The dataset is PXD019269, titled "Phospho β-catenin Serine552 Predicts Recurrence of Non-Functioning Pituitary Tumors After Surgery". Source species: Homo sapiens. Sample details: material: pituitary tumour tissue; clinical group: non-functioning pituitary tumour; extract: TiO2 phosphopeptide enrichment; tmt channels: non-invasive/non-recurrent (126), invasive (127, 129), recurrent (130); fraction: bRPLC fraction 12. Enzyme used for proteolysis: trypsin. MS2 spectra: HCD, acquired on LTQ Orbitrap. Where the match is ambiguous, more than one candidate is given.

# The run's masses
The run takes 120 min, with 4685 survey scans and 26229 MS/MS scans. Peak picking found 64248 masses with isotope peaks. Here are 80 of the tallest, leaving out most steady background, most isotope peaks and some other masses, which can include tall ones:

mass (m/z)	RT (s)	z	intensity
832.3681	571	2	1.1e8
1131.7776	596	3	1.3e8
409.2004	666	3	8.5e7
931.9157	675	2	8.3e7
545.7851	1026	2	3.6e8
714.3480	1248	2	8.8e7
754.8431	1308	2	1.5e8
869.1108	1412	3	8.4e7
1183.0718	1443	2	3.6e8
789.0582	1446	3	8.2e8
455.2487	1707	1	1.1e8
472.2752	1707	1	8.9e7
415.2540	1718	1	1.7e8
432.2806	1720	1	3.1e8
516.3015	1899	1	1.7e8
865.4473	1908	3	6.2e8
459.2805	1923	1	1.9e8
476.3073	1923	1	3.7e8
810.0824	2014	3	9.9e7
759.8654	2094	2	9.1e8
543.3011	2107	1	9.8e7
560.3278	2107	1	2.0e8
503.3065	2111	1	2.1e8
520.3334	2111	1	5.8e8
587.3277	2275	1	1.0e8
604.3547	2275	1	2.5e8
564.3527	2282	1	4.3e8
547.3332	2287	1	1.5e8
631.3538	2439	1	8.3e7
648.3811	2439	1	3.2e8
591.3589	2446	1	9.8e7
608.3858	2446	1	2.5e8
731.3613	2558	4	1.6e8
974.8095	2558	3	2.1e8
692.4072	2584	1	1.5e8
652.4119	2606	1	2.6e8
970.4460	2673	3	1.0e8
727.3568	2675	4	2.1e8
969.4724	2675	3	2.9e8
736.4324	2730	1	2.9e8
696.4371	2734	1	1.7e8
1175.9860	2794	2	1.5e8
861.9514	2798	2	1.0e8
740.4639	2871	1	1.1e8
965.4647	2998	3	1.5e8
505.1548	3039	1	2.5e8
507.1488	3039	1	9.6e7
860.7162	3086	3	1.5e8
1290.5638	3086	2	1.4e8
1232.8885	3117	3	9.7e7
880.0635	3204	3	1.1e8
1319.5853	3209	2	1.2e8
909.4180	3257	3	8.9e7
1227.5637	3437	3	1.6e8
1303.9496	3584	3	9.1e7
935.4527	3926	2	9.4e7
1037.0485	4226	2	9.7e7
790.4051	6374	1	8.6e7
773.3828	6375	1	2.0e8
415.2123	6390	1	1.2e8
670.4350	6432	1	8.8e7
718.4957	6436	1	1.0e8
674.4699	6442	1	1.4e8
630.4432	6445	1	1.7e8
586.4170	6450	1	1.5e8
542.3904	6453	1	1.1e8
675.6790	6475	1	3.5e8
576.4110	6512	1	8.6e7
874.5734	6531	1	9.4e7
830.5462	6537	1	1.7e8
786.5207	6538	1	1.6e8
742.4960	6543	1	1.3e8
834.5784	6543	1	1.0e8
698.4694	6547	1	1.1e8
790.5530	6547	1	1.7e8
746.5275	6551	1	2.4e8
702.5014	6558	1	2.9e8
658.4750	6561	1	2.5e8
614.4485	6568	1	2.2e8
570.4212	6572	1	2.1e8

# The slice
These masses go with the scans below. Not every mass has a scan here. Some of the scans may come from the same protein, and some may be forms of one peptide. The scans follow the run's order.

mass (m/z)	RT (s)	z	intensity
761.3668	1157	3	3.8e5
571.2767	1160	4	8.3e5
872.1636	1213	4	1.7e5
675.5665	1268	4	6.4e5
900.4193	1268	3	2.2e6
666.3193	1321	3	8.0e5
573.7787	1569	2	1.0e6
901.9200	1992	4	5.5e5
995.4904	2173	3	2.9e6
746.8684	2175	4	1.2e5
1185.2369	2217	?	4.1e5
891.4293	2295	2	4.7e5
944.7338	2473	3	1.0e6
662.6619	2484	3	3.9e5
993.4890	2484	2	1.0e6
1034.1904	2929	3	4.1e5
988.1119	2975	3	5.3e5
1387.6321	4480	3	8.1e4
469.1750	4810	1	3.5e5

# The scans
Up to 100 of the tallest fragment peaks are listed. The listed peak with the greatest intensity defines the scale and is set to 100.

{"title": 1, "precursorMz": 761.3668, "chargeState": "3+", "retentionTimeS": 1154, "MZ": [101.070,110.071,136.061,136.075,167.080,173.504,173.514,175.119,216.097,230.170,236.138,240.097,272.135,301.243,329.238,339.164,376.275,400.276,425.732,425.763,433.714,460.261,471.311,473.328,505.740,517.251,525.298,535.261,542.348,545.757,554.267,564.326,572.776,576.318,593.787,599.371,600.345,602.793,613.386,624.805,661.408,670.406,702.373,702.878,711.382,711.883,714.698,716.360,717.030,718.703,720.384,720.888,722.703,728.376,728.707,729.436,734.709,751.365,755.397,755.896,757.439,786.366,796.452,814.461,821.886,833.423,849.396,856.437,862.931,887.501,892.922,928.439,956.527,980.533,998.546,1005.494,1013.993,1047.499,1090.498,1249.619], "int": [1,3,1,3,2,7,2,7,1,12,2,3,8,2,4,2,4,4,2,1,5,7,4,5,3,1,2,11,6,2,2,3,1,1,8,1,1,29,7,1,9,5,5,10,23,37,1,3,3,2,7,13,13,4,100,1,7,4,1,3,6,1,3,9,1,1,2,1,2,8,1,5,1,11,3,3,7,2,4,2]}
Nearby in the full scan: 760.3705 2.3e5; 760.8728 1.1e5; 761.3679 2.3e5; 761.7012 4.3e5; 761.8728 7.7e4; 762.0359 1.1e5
Best hit: (+229.16)-VAAAAGSGPS(+79.97)PPGSPGHDRER
Confidence in the match: 0.98
Protein: Phosphatidylinositol 4-kinase type 2-alpha (PI4K2A, Q9BTU6)
Identified fragments: {"precursor-98^3+": 728.71, "y11^2+": 602.79, "cleaved tag": 230.17, "b10-98": 980.53, "b8": 814.46, "y11-18^2+": 593.79, "int. DR": 272.14, "y1": 175.12, "b5": 613.39, "y3": 460.26, "b7": 757.44, "b4": 542.35, "y20-98^2+": 928.44, "b6": 670.41, "y7^2+": 433.71, "b1": 329.24, "b2": 400.28, "y6-18": 751.37, "y10-17": 1090.50, "b3": 471.31, "b20-98^2+": 1005.49, "b8-18": 796.45, "H immonium": 110.07, "y9^2+": 505.74, "a1": 301.24, "y10^2+": 554.27, "y7-17": 849.40, "b18-98^2+": 862.93, "int. PPGS": 339.16, "y10-17^2+": 545.76, "y16-98^2+": 786.37, "int. AGS": 216.10, "y17-98^2+": 821.89, "y19-98^2+": 892.92}

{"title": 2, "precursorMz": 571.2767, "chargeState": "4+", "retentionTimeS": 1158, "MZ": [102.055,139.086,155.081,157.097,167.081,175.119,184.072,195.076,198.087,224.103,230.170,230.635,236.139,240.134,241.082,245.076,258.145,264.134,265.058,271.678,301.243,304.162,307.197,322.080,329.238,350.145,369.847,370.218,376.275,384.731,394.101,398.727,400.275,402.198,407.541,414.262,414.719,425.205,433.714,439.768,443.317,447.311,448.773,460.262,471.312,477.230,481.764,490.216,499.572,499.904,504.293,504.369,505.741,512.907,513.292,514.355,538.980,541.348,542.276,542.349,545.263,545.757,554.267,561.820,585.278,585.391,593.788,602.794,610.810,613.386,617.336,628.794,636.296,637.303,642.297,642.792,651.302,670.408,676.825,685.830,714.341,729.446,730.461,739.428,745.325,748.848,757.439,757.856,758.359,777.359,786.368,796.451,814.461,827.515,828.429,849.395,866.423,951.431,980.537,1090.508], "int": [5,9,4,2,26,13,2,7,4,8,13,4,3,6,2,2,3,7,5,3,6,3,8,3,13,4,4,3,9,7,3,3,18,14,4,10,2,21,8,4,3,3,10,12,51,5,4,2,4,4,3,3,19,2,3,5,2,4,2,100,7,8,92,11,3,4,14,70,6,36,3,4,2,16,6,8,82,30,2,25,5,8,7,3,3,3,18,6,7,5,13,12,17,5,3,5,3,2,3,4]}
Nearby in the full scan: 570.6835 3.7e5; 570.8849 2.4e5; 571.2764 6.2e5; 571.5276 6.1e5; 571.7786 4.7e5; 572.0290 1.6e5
The same neutral mass as scan 1, at another charge and at about the same time. Recurring here: that scan's b7, b8, y1, y3, y7^2+, y9^2+, y10^2+ and y11^2+.
Best hit: (+229.16)-VAAAAGSGPS(+79.97)PPGSPGHDRER
Confidence in the match: 0.99
Protein: Phosphatidylinositol 4-kinase type 2-alpha (PI4K2A, Q9BTU6)
Identified fragments: {"b4": 542.35, "y10^2+": 554.27, "y11^2+": 602.79, "b3": 471.31, "b5": 613.39, "b6": 670.41, "y13-98^2+": 685.83, "y7-17^2+": 425.21, "y9^2+": 505.74, "b7": 757.44, "b2": 400.28, "b8": 814.46, "y12-98^2+": 637.30, "y11-18^2+": 593.79, "y11^3+": 402.20, "cleaved tag": 230.17, "y16-98^2+": 786.37, "b1": 329.24, "y1": 175.12, "y3": 460.26, "b8-18": 796.45, "y7^2+": 433.71, "y10-17^2+": 545.76, "a7": 729.45, "y15-98^2+ isotope": 758.36, "y10-18^2+": 545.26, "a1": 301.24, "y15-98^2+": 757.86, "int. PS(+79.97)": 265.06, "E immonium": 102.06, "y8^2+": 477.23, "y14-98^2+": 714.34, "y7-17": 849.40, "a4": 514.36, "y10^3+": 369.85, "int. GP": 155.08, "y3^2+": 230.64, "a5": 585.39, "y10-17": 1090.51, "y2": 304.16, "b10-98": 980.54, "b7-18": 739.43, "y7": 866.42, "int. GPS(+79.97)": 322.08, "a3": 443.32, "y13^3+": 490.22}

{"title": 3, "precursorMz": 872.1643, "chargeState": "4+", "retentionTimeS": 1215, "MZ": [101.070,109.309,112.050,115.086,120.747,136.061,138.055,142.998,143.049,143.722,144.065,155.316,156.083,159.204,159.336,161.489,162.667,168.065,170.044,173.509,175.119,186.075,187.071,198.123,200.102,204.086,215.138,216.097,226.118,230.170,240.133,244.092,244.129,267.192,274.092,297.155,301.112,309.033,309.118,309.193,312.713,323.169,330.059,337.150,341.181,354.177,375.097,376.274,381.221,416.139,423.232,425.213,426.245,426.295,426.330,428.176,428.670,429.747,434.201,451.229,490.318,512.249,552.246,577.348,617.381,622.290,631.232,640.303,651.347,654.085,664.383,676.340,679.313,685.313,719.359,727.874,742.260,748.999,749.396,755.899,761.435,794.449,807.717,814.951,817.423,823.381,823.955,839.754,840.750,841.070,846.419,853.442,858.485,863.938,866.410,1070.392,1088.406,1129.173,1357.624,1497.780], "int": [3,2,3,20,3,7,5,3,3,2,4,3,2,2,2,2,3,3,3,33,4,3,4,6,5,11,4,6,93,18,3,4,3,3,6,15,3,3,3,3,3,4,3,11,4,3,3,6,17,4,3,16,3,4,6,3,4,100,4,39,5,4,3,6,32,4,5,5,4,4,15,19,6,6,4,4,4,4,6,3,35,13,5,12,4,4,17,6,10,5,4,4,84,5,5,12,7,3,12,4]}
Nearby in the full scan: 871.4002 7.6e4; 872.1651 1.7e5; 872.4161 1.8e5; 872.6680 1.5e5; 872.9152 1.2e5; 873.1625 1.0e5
Best hit: DGGGENTEEAQPQPQPQPQPQAQSQPPSSNK(+229.16)
Confidence in the match: 0.90
Protein: Serine/threonine-protein phosphatase 2A 56 kDa regulatory subunit delta isoform (PPP2R5D, Q14738)
Identified fragments: {"y6^2+": 429.75, "y6": 858.49, "int. QPQP": 451.23, "y5": 761.44, "int. PQPQPQ": 676.34, "cleaved tag": 230.17, "y5^2+": 381.22, "int. AQPQ": 425.21, "int. AQP": 297.16, "y4": 664.38, "b11-18": 1070.39, "b11": 1088.41, "y3": 577.35, "y1": 376.27, "y12^2+": 749.40, "y2": 490.32, "int. PQAQSQ": 640.30, "b7": 631.23, "b5": 416.14, "b8-18": 742.26, "int. PQP": 323.17, "int. PQAQS": 512.25, "int. GGE": 244.09, "y14-17^2+": 853.44, "y12": 1497.78, "Q immonium": 101.07, "int. QPQ": 354.18, "int. GEN": 301.11}

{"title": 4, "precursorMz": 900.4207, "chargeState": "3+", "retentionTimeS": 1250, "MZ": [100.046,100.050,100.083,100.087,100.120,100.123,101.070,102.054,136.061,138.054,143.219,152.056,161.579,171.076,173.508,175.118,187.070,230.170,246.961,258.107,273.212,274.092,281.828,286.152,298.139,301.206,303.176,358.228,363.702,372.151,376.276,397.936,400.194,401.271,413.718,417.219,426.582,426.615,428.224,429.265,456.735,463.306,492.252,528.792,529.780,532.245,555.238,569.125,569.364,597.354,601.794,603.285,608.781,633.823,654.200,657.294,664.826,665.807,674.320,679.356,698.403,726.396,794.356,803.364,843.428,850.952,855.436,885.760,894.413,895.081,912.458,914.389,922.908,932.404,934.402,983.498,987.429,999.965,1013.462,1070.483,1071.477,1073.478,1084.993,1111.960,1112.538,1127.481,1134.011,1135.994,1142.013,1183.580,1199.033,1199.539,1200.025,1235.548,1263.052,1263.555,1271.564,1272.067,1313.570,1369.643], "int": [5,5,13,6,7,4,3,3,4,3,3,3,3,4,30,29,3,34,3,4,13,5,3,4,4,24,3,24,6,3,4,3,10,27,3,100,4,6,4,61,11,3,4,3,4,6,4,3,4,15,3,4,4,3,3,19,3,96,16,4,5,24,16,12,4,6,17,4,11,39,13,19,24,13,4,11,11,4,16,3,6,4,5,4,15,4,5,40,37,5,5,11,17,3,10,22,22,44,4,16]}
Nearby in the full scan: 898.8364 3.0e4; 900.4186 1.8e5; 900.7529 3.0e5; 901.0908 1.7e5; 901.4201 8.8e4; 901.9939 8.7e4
Best hit: (+229.16)-AGAPAEEGAEAADNQREEAADNQR
Confidence in the match: 0.99
Protein: Coiled-coil domain-containing protein 8 (CCDC8, Q9H0W5)
Identified fragments: {"y3": 417.22, "y11^2+": 665.81, "b3": 429.27, "y21^2+": 1135.99, "b21^2+": 1142.01, "cleaved tag": 230.17, "y1": 175.12, "a3": 401.27, "b1": 301.21, "b6": 726.40, "b2": 358.23, "y17^2+": 922.91, "y8-18": 914.39, "y6-17": 657.29, "y23^2+": 1200.03, "b7": 855.44, "y14^2+": 794.36, "y6": 674.32, "b13": 1369.64, "b18^2+": 1013.46, "b5": 597.35, "b10": 1112.54, "y8": 932.40, "a1": 273.21, "b8": 912.46, "y7": 803.36, "y10-17": 1199.54, "b9": 983.50, "y18^2+": 987.43, "y3-17": 400.19, "y9-17": 1071.48, "y4": 532.25, "a6": 698.40, "b22^2+": 1199.03, "b11": 1183.58, "y11-17": 1313.57, "y5": 603.29, "int. EGA": 258.11, "int. PAE": 298.14, "y2-17": 286.15, "int. PAEEGA": 555.24, "y10^2+": 608.78, "y21-17^2+": 1127.48, "E immonium": 102.05, "int. EG": 187.07, "y2": 303.18, "int. AADN": 372.15, "Q immonium": 101.07}

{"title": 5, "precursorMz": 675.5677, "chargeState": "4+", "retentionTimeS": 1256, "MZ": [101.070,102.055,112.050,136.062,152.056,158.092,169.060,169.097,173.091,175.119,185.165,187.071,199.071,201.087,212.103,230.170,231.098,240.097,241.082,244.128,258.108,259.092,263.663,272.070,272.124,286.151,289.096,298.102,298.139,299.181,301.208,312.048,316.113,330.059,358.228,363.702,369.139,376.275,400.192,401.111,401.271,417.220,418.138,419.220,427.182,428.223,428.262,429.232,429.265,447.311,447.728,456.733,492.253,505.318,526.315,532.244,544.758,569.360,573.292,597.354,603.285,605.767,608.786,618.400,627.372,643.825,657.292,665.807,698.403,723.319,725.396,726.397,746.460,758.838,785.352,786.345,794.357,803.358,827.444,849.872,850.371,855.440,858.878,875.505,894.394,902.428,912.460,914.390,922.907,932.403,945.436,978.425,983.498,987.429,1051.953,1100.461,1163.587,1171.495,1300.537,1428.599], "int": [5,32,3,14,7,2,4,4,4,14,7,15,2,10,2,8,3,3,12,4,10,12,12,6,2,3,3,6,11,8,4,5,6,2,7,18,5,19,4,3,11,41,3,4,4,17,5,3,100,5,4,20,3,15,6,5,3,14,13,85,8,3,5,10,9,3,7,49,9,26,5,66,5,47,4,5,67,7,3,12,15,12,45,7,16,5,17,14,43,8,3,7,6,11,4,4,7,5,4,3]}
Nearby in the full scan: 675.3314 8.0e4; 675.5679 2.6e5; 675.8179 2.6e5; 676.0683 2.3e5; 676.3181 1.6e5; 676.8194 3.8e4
The same neutral mass as scan 4, at another charge and at about the same time. The peaks in common include that scan's y5, y7, y8, y10^2+, y11^2+, y14^2+, y17^2+ and y18^2+.
Best hit: (+229.16)-AGAPAEEGAEAADNQREEAADNQR
Confidence in the match: 0.99
Protein: Coiled-coil domain-containing protein 8 (CCDC8, Q9H0W5)
Identified fragments: {"b3": 429.27, "b5": 597.35, "y14^2+": 794.36, "b6": 726.40, "y11^2+": 665.81, "y13^2+": 758.84, "y15^2+": 858.88, "y17^2+": 922.91, "y3": 417.22, "E immonium": 102.06, "y12^2+": 723.32, "b8": 912.46, "y16^2+": 894.39, "int. EG": 187.07, "y15-17^2+": 850.37, "a5": 569.36, "y8-18": 914.39, "y1": 175.12, "y15-18^2+": 849.87, "b7": 855.44, "int. EE-18": 241.08, "int. EE": 259.09, "a3": 401.27, "y18^2+": 987.43, "int. PAE": 298.14, "int. EGA": 258.11, "int. AE": 201.09, "a6": 698.40, "cleaved tag": 230.17, "y5": 603.29, "y8": 932.40, "y18-18^2+": 978.43, "y7": 803.36, "b2": 358.23, "y6-17": 657.29, "b4": 526.32, "b9": 983.50, "int. EEG": 316.11, "int. EEG-18": 298.10, "y4": 532.24, "Q immonium": 101.07, "y10^2+": 608.79, "int. PAEE": 427.18, "int. AE-28": 173.09, "int. AP": 169.10, "y3-17": 400.19, "b1": 301.21, "y7-18": 785.35, "y19^2+": 1051.95, "int. EG-18": 169.06, "y9^2+": 544.76, "a7": 827.44, "y12-17": 1428.60, "int. EGA-18": 240.10, "y2-17": 286.15, "int. EE-28": 231.10, "y1-17": 158.09, "int. AEA": 272.12}

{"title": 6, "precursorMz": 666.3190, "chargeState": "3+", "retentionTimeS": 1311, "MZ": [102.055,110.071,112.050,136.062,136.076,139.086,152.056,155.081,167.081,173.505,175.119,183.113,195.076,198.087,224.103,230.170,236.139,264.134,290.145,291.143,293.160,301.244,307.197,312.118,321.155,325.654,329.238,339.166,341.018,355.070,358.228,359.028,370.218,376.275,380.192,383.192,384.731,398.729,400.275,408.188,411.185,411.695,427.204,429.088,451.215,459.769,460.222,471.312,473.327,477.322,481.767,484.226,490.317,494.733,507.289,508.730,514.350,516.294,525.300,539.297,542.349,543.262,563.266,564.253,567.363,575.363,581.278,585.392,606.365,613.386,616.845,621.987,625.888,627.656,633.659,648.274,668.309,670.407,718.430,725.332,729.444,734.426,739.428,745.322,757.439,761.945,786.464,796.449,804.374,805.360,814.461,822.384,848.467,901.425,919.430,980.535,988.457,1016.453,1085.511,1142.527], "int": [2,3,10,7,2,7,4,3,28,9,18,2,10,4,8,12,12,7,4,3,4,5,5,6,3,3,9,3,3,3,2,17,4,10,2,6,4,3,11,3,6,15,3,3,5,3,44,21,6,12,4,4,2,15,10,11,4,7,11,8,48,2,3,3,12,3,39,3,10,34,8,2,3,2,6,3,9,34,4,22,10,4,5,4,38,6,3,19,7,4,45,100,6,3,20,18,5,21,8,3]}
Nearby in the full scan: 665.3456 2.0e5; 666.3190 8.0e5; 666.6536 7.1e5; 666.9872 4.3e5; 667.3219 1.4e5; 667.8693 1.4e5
Relative to scan 2, this peptide measures about 285.14 Da lighter. Recurring here: scan 2's b2, b3, b4, b5, b6, b7, b8 and y1. Shifted by that mass, divided by the ion's charge: that scan's y7 to 581.28 (y5 here), y7^2+ to 291.14 (y5^2+ here), y10^2+ to 411.70 (y8^2+ here), y11^2+ to 460.22 (y9^2+ here).
Best hit: (+229.16)-VAAAAGSGPS(+79.97)PPGSPGHDR
Confidence in the match: 0.99
Protein: Phosphatidylinositol 4-kinase type 2-alpha (PI4K2A, Q9BTU6)
Identified fragments: {"y8": 822.38, "b4": 542.35, "b8": 814.46, "y9^2+": 460.22, "y5": 581.28, "b7": 757.44, "b6": 670.41, "b5": 613.39, "y7": 725.33, "b3": 471.31, "y9": 919.43, "b8-18": 796.45, "b10-98": 980.54, "y1": 175.12, "y8^2+": 411.70, "y10-98^2+": 494.73, "cleaved tag": 230.17, "b2": 400.28, "a7": 729.44, "b1": 329.24, "y6": 668.31, "y11-98": 1085.51, "y8-18": 804.37, "precursor-98^3+": 633.66, "b7-18": 739.43, "y9-18^2+": 451.22, "a1": 301.24, "y10-98": 988.46, "y4": 484.23, "y8-17": 805.36, "y2": 290.15, "a4": 514.35, "int. GP": 155.08, "y5^2+": 291.14, "y5-17": 564.25, "a8": 786.46, "y9-18": 901.43, "H immonium": 110.07, "y3": 427.20, "y12-98": 1142.53, "a5": 585.39, "y5-18": 563.27, "int. PPGS": 339.17, "y6-18^2+": 325.65, "y11-98^2+": 543.26}

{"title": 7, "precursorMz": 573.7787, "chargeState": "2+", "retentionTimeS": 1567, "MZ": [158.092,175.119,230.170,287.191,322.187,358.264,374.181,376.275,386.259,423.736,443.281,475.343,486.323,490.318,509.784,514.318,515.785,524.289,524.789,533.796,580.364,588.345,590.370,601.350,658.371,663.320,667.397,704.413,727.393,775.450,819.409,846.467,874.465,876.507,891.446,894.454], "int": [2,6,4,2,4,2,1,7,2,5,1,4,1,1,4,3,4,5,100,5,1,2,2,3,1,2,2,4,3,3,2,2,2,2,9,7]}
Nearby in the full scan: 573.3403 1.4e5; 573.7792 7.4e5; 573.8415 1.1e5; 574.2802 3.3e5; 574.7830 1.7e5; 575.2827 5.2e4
Best hit: (+229.16)-GVGASGS(+79.97)FR
Confidence in the match: 0.99
Protein: Histone H1.0 (H1-0, P07305)
Identified fragments: {"precursor-98^2+": 524.79, "y1": 175.12, "cleaved tag": 230.17, "y2": 322.19, "b4": 514.32, "b5": 601.35, "b7-98": 727.39, "y7-98": 663.32, "b8-98": 874.47, "b2": 386.26, "b1": 287.19, "y1-17": 158.09, "a2": 358.26, "b3": 443.28, "b6": 658.37, "a4": 486.32}

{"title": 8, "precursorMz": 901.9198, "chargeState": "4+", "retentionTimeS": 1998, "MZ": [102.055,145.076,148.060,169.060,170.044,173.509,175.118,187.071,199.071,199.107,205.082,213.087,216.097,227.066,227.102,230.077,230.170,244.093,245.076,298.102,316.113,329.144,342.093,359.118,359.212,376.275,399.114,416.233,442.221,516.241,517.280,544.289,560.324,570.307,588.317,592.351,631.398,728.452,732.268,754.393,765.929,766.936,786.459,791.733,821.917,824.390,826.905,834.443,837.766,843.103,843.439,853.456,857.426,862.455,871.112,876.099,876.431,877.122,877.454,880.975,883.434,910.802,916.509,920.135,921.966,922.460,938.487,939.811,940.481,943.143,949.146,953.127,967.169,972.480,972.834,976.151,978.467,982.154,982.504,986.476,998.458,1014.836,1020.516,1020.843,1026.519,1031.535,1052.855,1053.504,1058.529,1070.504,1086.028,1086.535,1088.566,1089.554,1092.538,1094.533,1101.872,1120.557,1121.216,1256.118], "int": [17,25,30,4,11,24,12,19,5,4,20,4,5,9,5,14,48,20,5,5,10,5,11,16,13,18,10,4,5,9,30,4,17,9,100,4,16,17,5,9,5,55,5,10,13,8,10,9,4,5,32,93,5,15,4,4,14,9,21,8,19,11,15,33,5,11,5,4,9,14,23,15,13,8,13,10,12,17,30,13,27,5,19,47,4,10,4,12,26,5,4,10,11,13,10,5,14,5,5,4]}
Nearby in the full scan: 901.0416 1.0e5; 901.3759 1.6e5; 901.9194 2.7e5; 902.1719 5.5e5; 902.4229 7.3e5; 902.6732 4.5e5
Best hit: (+229.16)-EGTAPSEN(+0.98)GETK(+229.16)AEEAQK(+229.16)T(+79.97)ESVDNEGE
Confidence in the match: 0.55
Competing matches: (+229.16)-EGTAPSENGETK(+229.16)AEEAQK(+229.16)T(+79.97)ESVDN(+0.98)EGE 0.30
Protein: High mobility group nucleosome-binding domain-containing protein 3 (HMGN3, Q15651)
Identified fragments for the first candidate: {"b4": 588.32, "cleaved tag": 230.17, "b3": 517.28, "y1": 148.06, "b8-18": 998.46, "y2": 205.08, "y2-18": 187.07, "b7-18": 883.43, "E immonium": 102.06, "a4": 560.32, "int. DNE": 359.12, "b1": 359.21, "b15-18^2+": 986.48, "b12-18^2+": 821.92, "b14-18^2+ isotope": 922.46, "y3-18": 316.11, "b17-18^2+ isotope": 1086.54, "b4-18": 570.31, "b6-18": 754.39, "b14-18^2+": 921.97, "b22^3+": 1014.84, "int. EAQ": 329.14, "y7-17": 732.27, "b17-18^2+": 1086.03, "b2": 416.23}

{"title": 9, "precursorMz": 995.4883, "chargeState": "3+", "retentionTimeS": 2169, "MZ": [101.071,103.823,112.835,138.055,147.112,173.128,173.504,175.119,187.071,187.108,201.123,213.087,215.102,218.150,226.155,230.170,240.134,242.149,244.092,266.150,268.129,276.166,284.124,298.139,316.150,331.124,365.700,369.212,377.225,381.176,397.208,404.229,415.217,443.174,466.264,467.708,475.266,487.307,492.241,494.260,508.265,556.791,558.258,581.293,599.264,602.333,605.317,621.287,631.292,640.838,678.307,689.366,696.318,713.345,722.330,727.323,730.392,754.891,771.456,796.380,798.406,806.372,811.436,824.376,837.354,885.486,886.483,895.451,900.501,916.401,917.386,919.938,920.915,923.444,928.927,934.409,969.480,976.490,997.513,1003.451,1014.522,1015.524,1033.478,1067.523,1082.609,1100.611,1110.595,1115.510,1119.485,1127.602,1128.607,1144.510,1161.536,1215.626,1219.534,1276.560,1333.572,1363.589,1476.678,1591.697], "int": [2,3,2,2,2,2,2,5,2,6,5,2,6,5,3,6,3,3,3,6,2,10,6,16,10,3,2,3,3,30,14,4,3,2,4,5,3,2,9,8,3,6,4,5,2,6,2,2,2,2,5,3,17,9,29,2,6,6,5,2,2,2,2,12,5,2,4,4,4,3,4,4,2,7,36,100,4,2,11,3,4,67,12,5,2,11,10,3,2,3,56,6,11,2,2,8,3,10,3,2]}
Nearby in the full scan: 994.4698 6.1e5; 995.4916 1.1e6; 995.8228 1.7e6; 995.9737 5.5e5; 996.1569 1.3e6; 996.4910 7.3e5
Best hit: EGVQK(+229.16)EDIPPADLSDQVPDTESETR
Confidence in the match: 0.99
Protein: Complement C3 (C3, P01024)
Identified fragments: {"y8": 934.41, "b7": 1015.52, "b8": 1128.61, "y17^2+": 928.93, "int. PPAD": 381.18, "y6": 722.33, "int. DLS-18": 298.14, "int. PADL": 397.21, "y9": 1033.48, "b7-18": 997.51, "a8": 1100.61, "y10": 1161.54, "b8-18": 1110.60, "int. DLS": 316.15, "y2": 276.17, "y12": 1363.59, "y4": 492.24, "int. PPADL": 494.26, "y11": 1276.56, "int. PPA": 266.15, "cleaved tag": 230.17, "int. PAD": 284.12, "int. K(+229.16)ED": 602.33, "y10-17": 1144.51, "b12^2+": 754.89, "int. QK(+229.16)ED": 730.39, "int. LS": 201.12, "y7": 837.35, "b5": 771.46, "y1": 175.12, "y8^2+": 467.71, "int. PPADLS": 581.29, "y8-17": 917.39, "b6": 900.50, "y13": 1476.68, "int. SDQ": 331.12, "b5-18^2+": 377.23, "int. DQ": 244.09, "y8-18": 916.40, "b7^2+": 508.27, "b13^2+": 811.44, "int. PD": 213.09, "y5": 621.29, "b3-18": 268.13, "y14": 1591.70, "int. PADLSD": 599.26, "b16^2+": 976.49, "b2": 187.07, "int. PDTE": 443.17, "int. LS-28": 173.13, "Q immonium": 101.07, "int. K(+229.16)E": 487.31}

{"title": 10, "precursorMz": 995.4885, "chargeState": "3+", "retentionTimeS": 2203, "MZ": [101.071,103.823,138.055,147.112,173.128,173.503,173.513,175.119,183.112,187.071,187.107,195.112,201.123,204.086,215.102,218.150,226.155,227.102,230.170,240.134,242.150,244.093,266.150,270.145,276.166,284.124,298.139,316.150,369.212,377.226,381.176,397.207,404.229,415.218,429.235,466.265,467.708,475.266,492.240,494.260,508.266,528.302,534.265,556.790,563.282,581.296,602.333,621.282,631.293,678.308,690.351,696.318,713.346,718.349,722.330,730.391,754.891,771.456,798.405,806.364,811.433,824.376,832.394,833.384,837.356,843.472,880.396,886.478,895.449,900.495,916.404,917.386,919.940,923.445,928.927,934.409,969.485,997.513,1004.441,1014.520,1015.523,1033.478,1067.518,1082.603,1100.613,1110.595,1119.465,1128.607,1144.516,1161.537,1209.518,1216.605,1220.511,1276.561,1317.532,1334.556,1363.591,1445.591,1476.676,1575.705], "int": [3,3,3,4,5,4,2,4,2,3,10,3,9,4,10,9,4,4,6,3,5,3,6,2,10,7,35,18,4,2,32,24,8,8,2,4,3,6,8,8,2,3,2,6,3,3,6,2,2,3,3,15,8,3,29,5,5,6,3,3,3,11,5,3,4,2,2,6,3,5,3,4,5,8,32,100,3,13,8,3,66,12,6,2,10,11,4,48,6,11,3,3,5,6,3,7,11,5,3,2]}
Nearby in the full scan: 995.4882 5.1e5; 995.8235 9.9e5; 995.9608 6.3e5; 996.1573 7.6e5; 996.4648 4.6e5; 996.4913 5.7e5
Same precursor as scan 9. The peaks in common include that scan's y8, y8^2+, y9, y10, y11, y12, y13 and y17^2+.
Best hit: EGVQK(+229.16)EDIPPADLSDQVPDTESETR
Confidence in the match: 0.99
Protein: Complement C3 (C3, P01024)
Identified fragments: {"y8": 934.41, "b7": 1015.52, "b8": 1128.61, "int. DLS-18": 298.14, "y17^2+": 928.93, "int. PPAD": 381.18, "y6": 722.33, "int. PADL": 397.21, "int. DLS": 316.15, "b7-18": 997.51, "y9": 1033.48, "b8-18": 1110.60, "y12": 1363.59, "y10": 1161.54, "y2": 276.17, "a8": 1100.61, "int. LS": 201.12, "y4": 492.24, "int. PPADL": 494.26, "int. PAD": 284.12, "y10-17": 1144.52, "y11": 1276.56, "int. PPA": 266.15, "cleaved tag": 230.17, "b5": 771.46, "int. K(+229.16)ED": 602.33, "int. QK(+229.16)ED": 730.39, "int. LS-28": 173.13, "b6": 900.50, "b12^2+": 754.89, "y1": 175.12, "y7": 837.36, "y8-17": 917.39, "y8^2+": 467.71, "b13^2+": 811.43, "Q immonium": 101.07, "y8-18": 916.40, "b2": 187.07, "int. DQ": 244.09, "y13": 1476.68, "int. PP": 195.11, "int. LS-18": 183.11, "b5-18^2+": 377.23, "y5": 621.28, "y16^2+": 880.40, "b7^2+": 508.27}

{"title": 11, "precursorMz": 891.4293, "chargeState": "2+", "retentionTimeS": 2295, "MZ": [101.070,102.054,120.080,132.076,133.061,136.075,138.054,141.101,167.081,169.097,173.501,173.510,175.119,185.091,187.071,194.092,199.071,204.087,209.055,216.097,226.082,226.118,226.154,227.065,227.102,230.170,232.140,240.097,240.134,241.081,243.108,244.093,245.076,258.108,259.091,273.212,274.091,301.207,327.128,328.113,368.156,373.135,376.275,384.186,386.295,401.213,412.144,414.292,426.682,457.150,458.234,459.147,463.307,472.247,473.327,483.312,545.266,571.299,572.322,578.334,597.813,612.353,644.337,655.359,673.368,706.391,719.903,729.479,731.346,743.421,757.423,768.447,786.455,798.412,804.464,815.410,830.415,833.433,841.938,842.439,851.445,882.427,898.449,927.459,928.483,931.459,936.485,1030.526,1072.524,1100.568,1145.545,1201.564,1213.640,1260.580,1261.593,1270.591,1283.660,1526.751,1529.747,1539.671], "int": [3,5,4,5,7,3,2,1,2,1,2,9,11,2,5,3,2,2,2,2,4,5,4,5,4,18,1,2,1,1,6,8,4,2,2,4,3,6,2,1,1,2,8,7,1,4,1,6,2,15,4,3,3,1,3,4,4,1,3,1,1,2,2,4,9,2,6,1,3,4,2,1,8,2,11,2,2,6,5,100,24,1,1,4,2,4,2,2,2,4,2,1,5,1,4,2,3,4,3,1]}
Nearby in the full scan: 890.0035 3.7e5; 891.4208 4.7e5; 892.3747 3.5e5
Best hit: (+229.16)-ALS(+79.97)EGEEITAAPER
Confidence in the match: 0.99
Protein: Cilia- and flagella-associated protein 410 (CFAP410, O43822)
Identified fragments: {"precursor-98^2+": 842.44, "cleaved tag": 230.17, "y1": 175.12, "y3-17": 384.19, "b1": 301.21, "b2": 414.29, "E immonium": 102.05, "b3-98": 483.31, "b7-98": 927.46, "a1": 273.21, "y3": 401.21, "b11-98": 1283.66, "b4-98": 612.35, "b6-98": 798.41, "y6": 644.34, "y10": 1072.52, "y12-98": 1270.59, "y7": 757.42, "y4": 472.25, "precursor-18^2+": 882.43, "a2": 386.30, "y11": 1201.56, "int. AAP": 240.13}

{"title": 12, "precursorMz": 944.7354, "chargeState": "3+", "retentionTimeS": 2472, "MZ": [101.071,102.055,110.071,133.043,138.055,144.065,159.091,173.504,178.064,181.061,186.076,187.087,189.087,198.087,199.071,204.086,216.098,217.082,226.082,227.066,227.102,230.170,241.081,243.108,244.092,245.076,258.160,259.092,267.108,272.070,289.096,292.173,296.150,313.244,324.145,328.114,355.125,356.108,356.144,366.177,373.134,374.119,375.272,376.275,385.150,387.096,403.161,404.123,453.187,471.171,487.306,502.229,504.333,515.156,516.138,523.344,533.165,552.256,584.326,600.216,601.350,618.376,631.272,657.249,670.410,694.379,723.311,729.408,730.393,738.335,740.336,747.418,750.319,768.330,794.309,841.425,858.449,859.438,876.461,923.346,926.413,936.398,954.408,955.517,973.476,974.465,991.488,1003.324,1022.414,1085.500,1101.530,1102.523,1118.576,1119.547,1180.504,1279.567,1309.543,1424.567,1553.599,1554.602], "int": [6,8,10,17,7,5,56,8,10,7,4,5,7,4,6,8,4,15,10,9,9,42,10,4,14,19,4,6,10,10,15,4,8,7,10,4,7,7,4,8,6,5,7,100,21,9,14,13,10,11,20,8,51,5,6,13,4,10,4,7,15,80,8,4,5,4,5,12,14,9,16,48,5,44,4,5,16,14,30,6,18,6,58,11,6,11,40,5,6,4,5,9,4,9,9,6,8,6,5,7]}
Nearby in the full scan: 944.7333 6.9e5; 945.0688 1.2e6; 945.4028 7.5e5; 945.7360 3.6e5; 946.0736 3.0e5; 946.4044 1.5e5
Best hit: DTWVEHWPEEDEC(+57.02)QDEENQK(+229.16)
Confidence in the match: 0.99
Protein: Complement C3 (C3, P01024)
Identified fragments: {"y1": 376.28, "y3": 618.38, "b7": 954.41, "W immonium": 159.09, "y2": 504.33, "y4": 747.42, "b6": 768.33, "cleaved tag": 230.17, "y6": 991.49, "y5": 876.46, "b3-18": 385.15, "y2-17": 487.31, "int. ED": 245.08, "a7": 926.41, "C(cam) immonium": 133.04, "a6": 740.34, "y5-18": 858.45, "int. C(+57.02)Q": 289.10, "y3-17": 601.35, "b2": 217.08, "b3": 403.16, "y5-17": 859.44, "y4-17": 730.39, "int. QD": 244.09, "int. C(+57.02)QD": 404.12, "y4-18": 729.41, "y6-17": 974.47, "int. PEED": 471.17, "int. HW": 324.15, "int. WVEH": 552.26, "H immonium": 110.07, "int. EE-18": 241.08, "int. EHW": 453.19, "int. EH": 267.11, "y7": 1119.55, "y7-17": 1102.52, "int. ED-18": 227.07, "b9": 1180.50, "int. PE": 227.10, "b4": 502.23, "b5": 631.27, "b10": 1309.54, "int. VEH": 366.18, "int. HW-28": 296.15, "E immonium": 102.06, "int. QDE-18": 355.13, "int. EED-18": 356.11, "a2": 189.09, "int. PEEDE": 600.22, "b2-18": 199.07, "b11": 1424.57, "y6-18": 973.48, "Q immonium": 101.07, "int. EE": 259.09, "b7-18": 936.40, "int. QDE": 373.13, "y8": 1279.57, "y7-18": 1101.53, "b6-18": 750.32, "int. EED": 374.12, "int. PEE": 356.14, "int. QD-28": 216.10, "int. DEC(+57.02)Q": 533.17, "int. NQ": 243.11}

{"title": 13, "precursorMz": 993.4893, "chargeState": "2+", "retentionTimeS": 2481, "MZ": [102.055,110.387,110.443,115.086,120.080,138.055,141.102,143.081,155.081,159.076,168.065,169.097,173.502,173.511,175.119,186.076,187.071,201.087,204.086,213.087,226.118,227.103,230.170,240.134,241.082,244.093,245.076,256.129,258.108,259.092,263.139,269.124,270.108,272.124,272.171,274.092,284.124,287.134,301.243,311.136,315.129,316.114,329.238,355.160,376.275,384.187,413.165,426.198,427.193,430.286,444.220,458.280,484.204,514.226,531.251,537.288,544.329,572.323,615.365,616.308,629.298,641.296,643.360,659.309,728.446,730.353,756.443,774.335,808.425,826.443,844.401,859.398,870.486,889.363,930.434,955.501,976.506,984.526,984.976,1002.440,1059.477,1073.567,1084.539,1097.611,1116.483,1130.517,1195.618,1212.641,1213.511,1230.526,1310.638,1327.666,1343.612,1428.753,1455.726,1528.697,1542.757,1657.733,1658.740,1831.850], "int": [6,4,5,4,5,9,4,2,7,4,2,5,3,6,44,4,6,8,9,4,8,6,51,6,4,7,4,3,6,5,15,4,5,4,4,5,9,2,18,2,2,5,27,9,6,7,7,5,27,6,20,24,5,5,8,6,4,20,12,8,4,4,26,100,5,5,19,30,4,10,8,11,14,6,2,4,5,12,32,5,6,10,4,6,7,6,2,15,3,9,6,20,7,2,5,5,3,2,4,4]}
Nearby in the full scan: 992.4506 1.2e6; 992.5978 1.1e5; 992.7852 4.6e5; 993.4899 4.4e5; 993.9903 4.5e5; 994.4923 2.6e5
Best hit: (+229.16)-VENALNNLDDGASPGDR
Confidence in the match: 0.99
Protein: Protein Shroom2 (SHROOM2, Q13796)
Identified fragments: {"y7": 659.31, "cleaved tag": 230.17, "y1": 175.12, "precursor-17^2+": 984.98, "y8": 774.34, "b1": 329.24, "y4-17": 427.19, "b4": 643.36, "b2": 458.28, "b3": 572.32, "b10": 1327.67, "y4": 444.22, "b5": 756.44, "a1": 301.24, "b9": 1212.64, "b6": 870.49, "a4": 615.37, "b7": 984.53, "y12": 1230.53, "y5": 531.25, "int. PG": 155.08, "y13": 1343.61, "y11": 1116.48, "int. EN": 244.09, "E immonium": 102.06, "y9": 889.36, "b10-17": 1310.64, "b8": 1097.61, "a2": 430.29, "int. PGD": 270.11, "y10": 1002.44, "a5": 728.45, "y5-17": 514.23, "b12": 1455.73, "y15": 1528.70, "a3": 544.33, "y7-18": 641.30, "int. AS": 159.08, "y16 isotope": 1658.74, "b13": 1542.76, "int. ASP": 256.13, "y12-17": 1213.51, "y16": 1657.73, "int. ENA": 315.13, "b9-17": 1195.62}

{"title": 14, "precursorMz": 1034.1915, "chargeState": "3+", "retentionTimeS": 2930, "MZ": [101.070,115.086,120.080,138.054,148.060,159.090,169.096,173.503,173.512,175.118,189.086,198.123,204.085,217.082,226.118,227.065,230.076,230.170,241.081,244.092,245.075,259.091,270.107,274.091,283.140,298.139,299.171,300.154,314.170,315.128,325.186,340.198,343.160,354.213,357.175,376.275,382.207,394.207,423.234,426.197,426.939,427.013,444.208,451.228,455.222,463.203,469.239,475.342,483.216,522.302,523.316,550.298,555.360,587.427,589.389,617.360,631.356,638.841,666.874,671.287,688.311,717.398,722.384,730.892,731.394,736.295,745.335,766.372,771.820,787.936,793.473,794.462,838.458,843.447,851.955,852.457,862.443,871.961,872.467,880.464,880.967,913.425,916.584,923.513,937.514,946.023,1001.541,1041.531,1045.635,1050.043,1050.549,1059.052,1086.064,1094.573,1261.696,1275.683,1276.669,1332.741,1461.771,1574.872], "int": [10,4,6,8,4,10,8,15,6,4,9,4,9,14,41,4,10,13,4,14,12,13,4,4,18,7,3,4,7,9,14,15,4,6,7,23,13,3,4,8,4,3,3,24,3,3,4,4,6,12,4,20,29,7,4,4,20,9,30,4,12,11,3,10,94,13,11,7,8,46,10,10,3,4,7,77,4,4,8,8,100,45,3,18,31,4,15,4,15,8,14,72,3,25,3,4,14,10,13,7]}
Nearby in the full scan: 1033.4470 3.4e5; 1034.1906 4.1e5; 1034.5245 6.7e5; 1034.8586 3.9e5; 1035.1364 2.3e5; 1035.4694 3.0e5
Best hit: (+229.16)-K(+229.16)ESLESEAELEGLQDAPAGPQVSEE
Confidence in the match: 0.99
Protein: Ankyrin repeat and MYND domain-containing protein 2 (ANKMY2, Q8IV38)
Identified fragments: {"b12^2+": 880.97, "b9^2+": 731.39, "b11^2+": 852.46, "b15^2+": 1059.05, "b10^2+": 787.94, "y9": 913.43, "int. PQ": 226.12, "b13^2+": 937.51, "b8^2+": 666.87, "b16^2+": 1094.57, "int. PAGPQ": 451.23, "b7^2+": 631.36, "int. PAGPQV": 550.30, "int. GPQ": 283.14, "b14^2+": 1001.54, "b5": 1045.64, "int. PQV": 325.19, "int. QD": 244.09, "int. ES": 217.08, "b15-17^2+": 1050.55, "b9": 1461.77, "int. GPQV": 382.21, "cleaved tag": 230.17, "y2-18": 259.09, "y6": 688.31, "y7": 745.34, "b8": 1332.74, "Q immonium": 101.07, "int. ES-28": 189.09, "int. QDA": 315.13, "b12-18^2+ isotope": 872.47, "b15-18^2+": 1050.04, "int. AP": 169.10, "int. LQD": 357.18, "b1": 587.43, "int. AEL": 314.17, "b10": 1574.87, "y6-17": 671.29, "int. LEG": 300.15, "b12-18^2+": 871.96, "b5^2+": 523.32, "y1": 148.06, "int. PQ-28": 198.12, "b11-18^2+": 843.45, "int. QVSE": 444.21, "int. GLQ": 299.17, "b7": 1261.70, "b4": 916.58, "b16-17^2+": 1086.06, "b9-18^2+": 722.38, "y4": 463.20}

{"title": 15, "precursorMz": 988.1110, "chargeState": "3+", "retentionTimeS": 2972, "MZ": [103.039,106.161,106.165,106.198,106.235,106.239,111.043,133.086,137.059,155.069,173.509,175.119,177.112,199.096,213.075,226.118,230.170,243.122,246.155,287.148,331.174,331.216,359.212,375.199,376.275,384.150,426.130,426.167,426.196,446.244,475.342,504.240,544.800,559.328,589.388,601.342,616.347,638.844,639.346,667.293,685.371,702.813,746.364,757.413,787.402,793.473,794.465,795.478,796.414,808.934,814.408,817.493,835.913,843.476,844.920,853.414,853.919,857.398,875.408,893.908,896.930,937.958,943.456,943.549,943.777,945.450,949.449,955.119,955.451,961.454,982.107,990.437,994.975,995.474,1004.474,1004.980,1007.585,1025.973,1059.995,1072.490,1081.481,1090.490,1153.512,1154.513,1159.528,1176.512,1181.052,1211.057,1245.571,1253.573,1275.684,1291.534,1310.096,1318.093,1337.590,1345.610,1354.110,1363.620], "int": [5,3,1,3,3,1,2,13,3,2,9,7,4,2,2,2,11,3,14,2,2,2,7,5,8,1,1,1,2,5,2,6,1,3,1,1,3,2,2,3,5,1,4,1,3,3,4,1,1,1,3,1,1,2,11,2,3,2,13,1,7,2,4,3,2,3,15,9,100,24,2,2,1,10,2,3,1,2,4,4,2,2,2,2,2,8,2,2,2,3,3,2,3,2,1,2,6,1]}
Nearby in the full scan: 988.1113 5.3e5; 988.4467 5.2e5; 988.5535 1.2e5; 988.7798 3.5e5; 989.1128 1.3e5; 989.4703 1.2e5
Best hit: (+229.16)-ESLGS(+79.97)EEESGK(+229.16)DWDELEEEAR
Confidence in the match: 0.99
Protein: FACT complex subunit SPT16 (SUPT16H, Q9Y5B9)
Identified fragments: {"precursor-98^3+": 955.45, "y14^2+": 961.45, "y2": 246.16, "y7": 875.41, "b12-98^2+": 844.92, "cleaved tag": 230.17, "b14-98^2+": 995.47, "y9": 1176.51, "b1": 359.21, "y13^2+": 896.93, "y1": 175.12, "y4": 504.24, "y3": 375.20, "b5-98": 685.37, "b2": 446.24, "b15-98^2+": 1060.00, "b8-98": 1072.49, "b7-98": 943.46, "y6": 746.36, "y20-98^2+": 1253.57, "y12^2+ isotope": 853.92, "b4": 616.35, "b3": 559.33, "b19-98^2+": 1310.10, "b6-98": 814.41, "b11-98^2+": 787.40, "a1": 331.22, "b13-98^2+": 937.96, "b20-98^2+": 1345.61, "y15^2+": 1025.97, "y7-18": 857.40, "b18-98^2+": 1245.57, "y16^2+": 1090.49, "y16-18^2+": 1081.48, "y18-98^2+": 1153.51, "b9-98": 1159.53, "y8": 990.44, "b17-98^2+": 1181.05, "precursor-18^3+": 982.11, "y10": 1291.53, "y12^2+": 853.41, "b12^2+": 893.91}

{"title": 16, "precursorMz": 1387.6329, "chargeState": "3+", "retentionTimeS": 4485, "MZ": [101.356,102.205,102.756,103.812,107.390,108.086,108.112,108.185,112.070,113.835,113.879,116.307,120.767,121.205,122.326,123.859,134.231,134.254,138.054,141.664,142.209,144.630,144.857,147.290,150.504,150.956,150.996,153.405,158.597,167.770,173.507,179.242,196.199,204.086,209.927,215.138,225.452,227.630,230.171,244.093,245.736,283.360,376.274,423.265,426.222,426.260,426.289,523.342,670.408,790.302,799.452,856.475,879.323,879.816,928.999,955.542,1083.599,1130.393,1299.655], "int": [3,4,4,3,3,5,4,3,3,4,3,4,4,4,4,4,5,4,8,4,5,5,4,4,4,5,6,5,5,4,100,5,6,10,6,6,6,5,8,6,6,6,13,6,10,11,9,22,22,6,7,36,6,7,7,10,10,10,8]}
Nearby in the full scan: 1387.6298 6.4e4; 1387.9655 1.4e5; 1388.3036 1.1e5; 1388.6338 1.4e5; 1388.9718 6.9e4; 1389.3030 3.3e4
Best hit: (+229.16)-TDADS(+79.97)ESDNSDNNTIFVQGLGEGVSTDQVGEFFK(+229.16)
Confidence in the match: 0.35
Competing matches: (+229.16)-TDADSES(+79.97)DNSDNNTIFVQGLGEGVSTDQVGEFFK(+229.16) 0.35; (+229.16)-TDADSESDNSDNNTIFVQGLGEGVS(+79.97)TDQVGEFFK(+229.16) 0.10
Protein: TATA-binding protein-associated factor 2N (TAF15, Q92804), if the peptide is right
Identified fragments for the first candidate: {"y5": 856.48, "y3": 670.41, "y2": 523.34, "y1": 376.27, "y6": 955.54, "y7": 1083.60, "cleaved tag": 230.17, "y4": 799.45, "int. GEG": 244.09}

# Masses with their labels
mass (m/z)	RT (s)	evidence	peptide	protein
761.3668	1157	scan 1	(+229.16)-VAAAAGSGPS(+79.97)PPGSPGHDRER	PI4K2A
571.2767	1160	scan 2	(+229.16)-VAAAAGSGPS(+79.97)PPGSPGHDRER	PI4K2A
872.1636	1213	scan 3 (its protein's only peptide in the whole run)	DGGGENTEEAQPQPQPQPQPQAQSQPPSSNK(+229.16)	PPP2R5D (rests on one peptide)
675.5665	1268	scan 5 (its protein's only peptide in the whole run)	(+229.16)-AGAPAEEGAEAADNQREEAADNQR	CCDC8 (rests on one peptide)
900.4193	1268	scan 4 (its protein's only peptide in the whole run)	(+229.16)-AGAPAEEGAEAADNQREEAADNQR	CCDC8 (rests on one peptide)
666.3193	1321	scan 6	(+229.16)-VAAAAGSGPS(+79.97)PPGSPGHDR	PI4K2A
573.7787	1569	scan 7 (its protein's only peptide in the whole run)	(+229.16)-GVGASGS(+79.97)FR	H1-0 (rests on one peptide)
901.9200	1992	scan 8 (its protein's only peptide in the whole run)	(+229.16)-EGTAPSEN(+0.98)GETK(+229.16)AEEAQK(+229.16)T(+79.97)ESVDNEGE (uncertain)	HMGN3 (rests on one peptide)
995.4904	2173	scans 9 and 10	EGVQK(+229.16)EDIPPADLSDQVPDTESETR	C3
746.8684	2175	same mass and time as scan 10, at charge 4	EGVQK(+229.16)EDIPPADLSDQVPDTESETR	C3
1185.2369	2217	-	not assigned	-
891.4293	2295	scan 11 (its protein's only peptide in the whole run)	(+229.16)-ALS(+79.97)EGEEITAAPER	CFAP410 (rests on one peptide)
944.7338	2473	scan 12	DTWVEHWPEEDEC(+57.02)QDEENQK(+229.16)	C3
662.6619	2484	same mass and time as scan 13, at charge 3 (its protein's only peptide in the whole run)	(+229.16)-VENALNNLDDGASPGDR	SHROOM2 (rests on one peptide)
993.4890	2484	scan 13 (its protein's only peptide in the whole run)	(+229.16)-VENALNNLDDGASPGDR	SHROOM2 (rests on one peptide)
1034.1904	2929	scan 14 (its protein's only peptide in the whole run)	(+229.16)-K(+229.16)ESLESEAELEGLQDAPAGPQVSEE	ANKMY2 (rests on one peptide)
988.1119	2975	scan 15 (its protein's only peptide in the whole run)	(+229.16)-ESLGS(+79.97)EEESGK(+229.16)DWDELEEEAR	SUPT16H (rests on one peptide)
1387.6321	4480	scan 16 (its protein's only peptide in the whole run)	(+229.16)-TDADS(+79.97)ESDNSDNNTIFVQGLGEGVSTDQVGEFFK(+229.16) (only a guess)	TAF15, if the peptide is right (rests on one peptide)
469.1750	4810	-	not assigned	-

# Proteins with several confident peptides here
- Scans 1, 2 and 6: 2 peptides of Phosphatidylinositol 4-kinase type 2-alpha (PI4K2A, Q9BTU6). These scans cover residues 38-58 of its 479 residues.
- Scans 9, 10 and 12: 2 peptides of Complement C3 (C3, P01024). These scans cover residues 955-979 and 1625-1644 of its 1663 residues.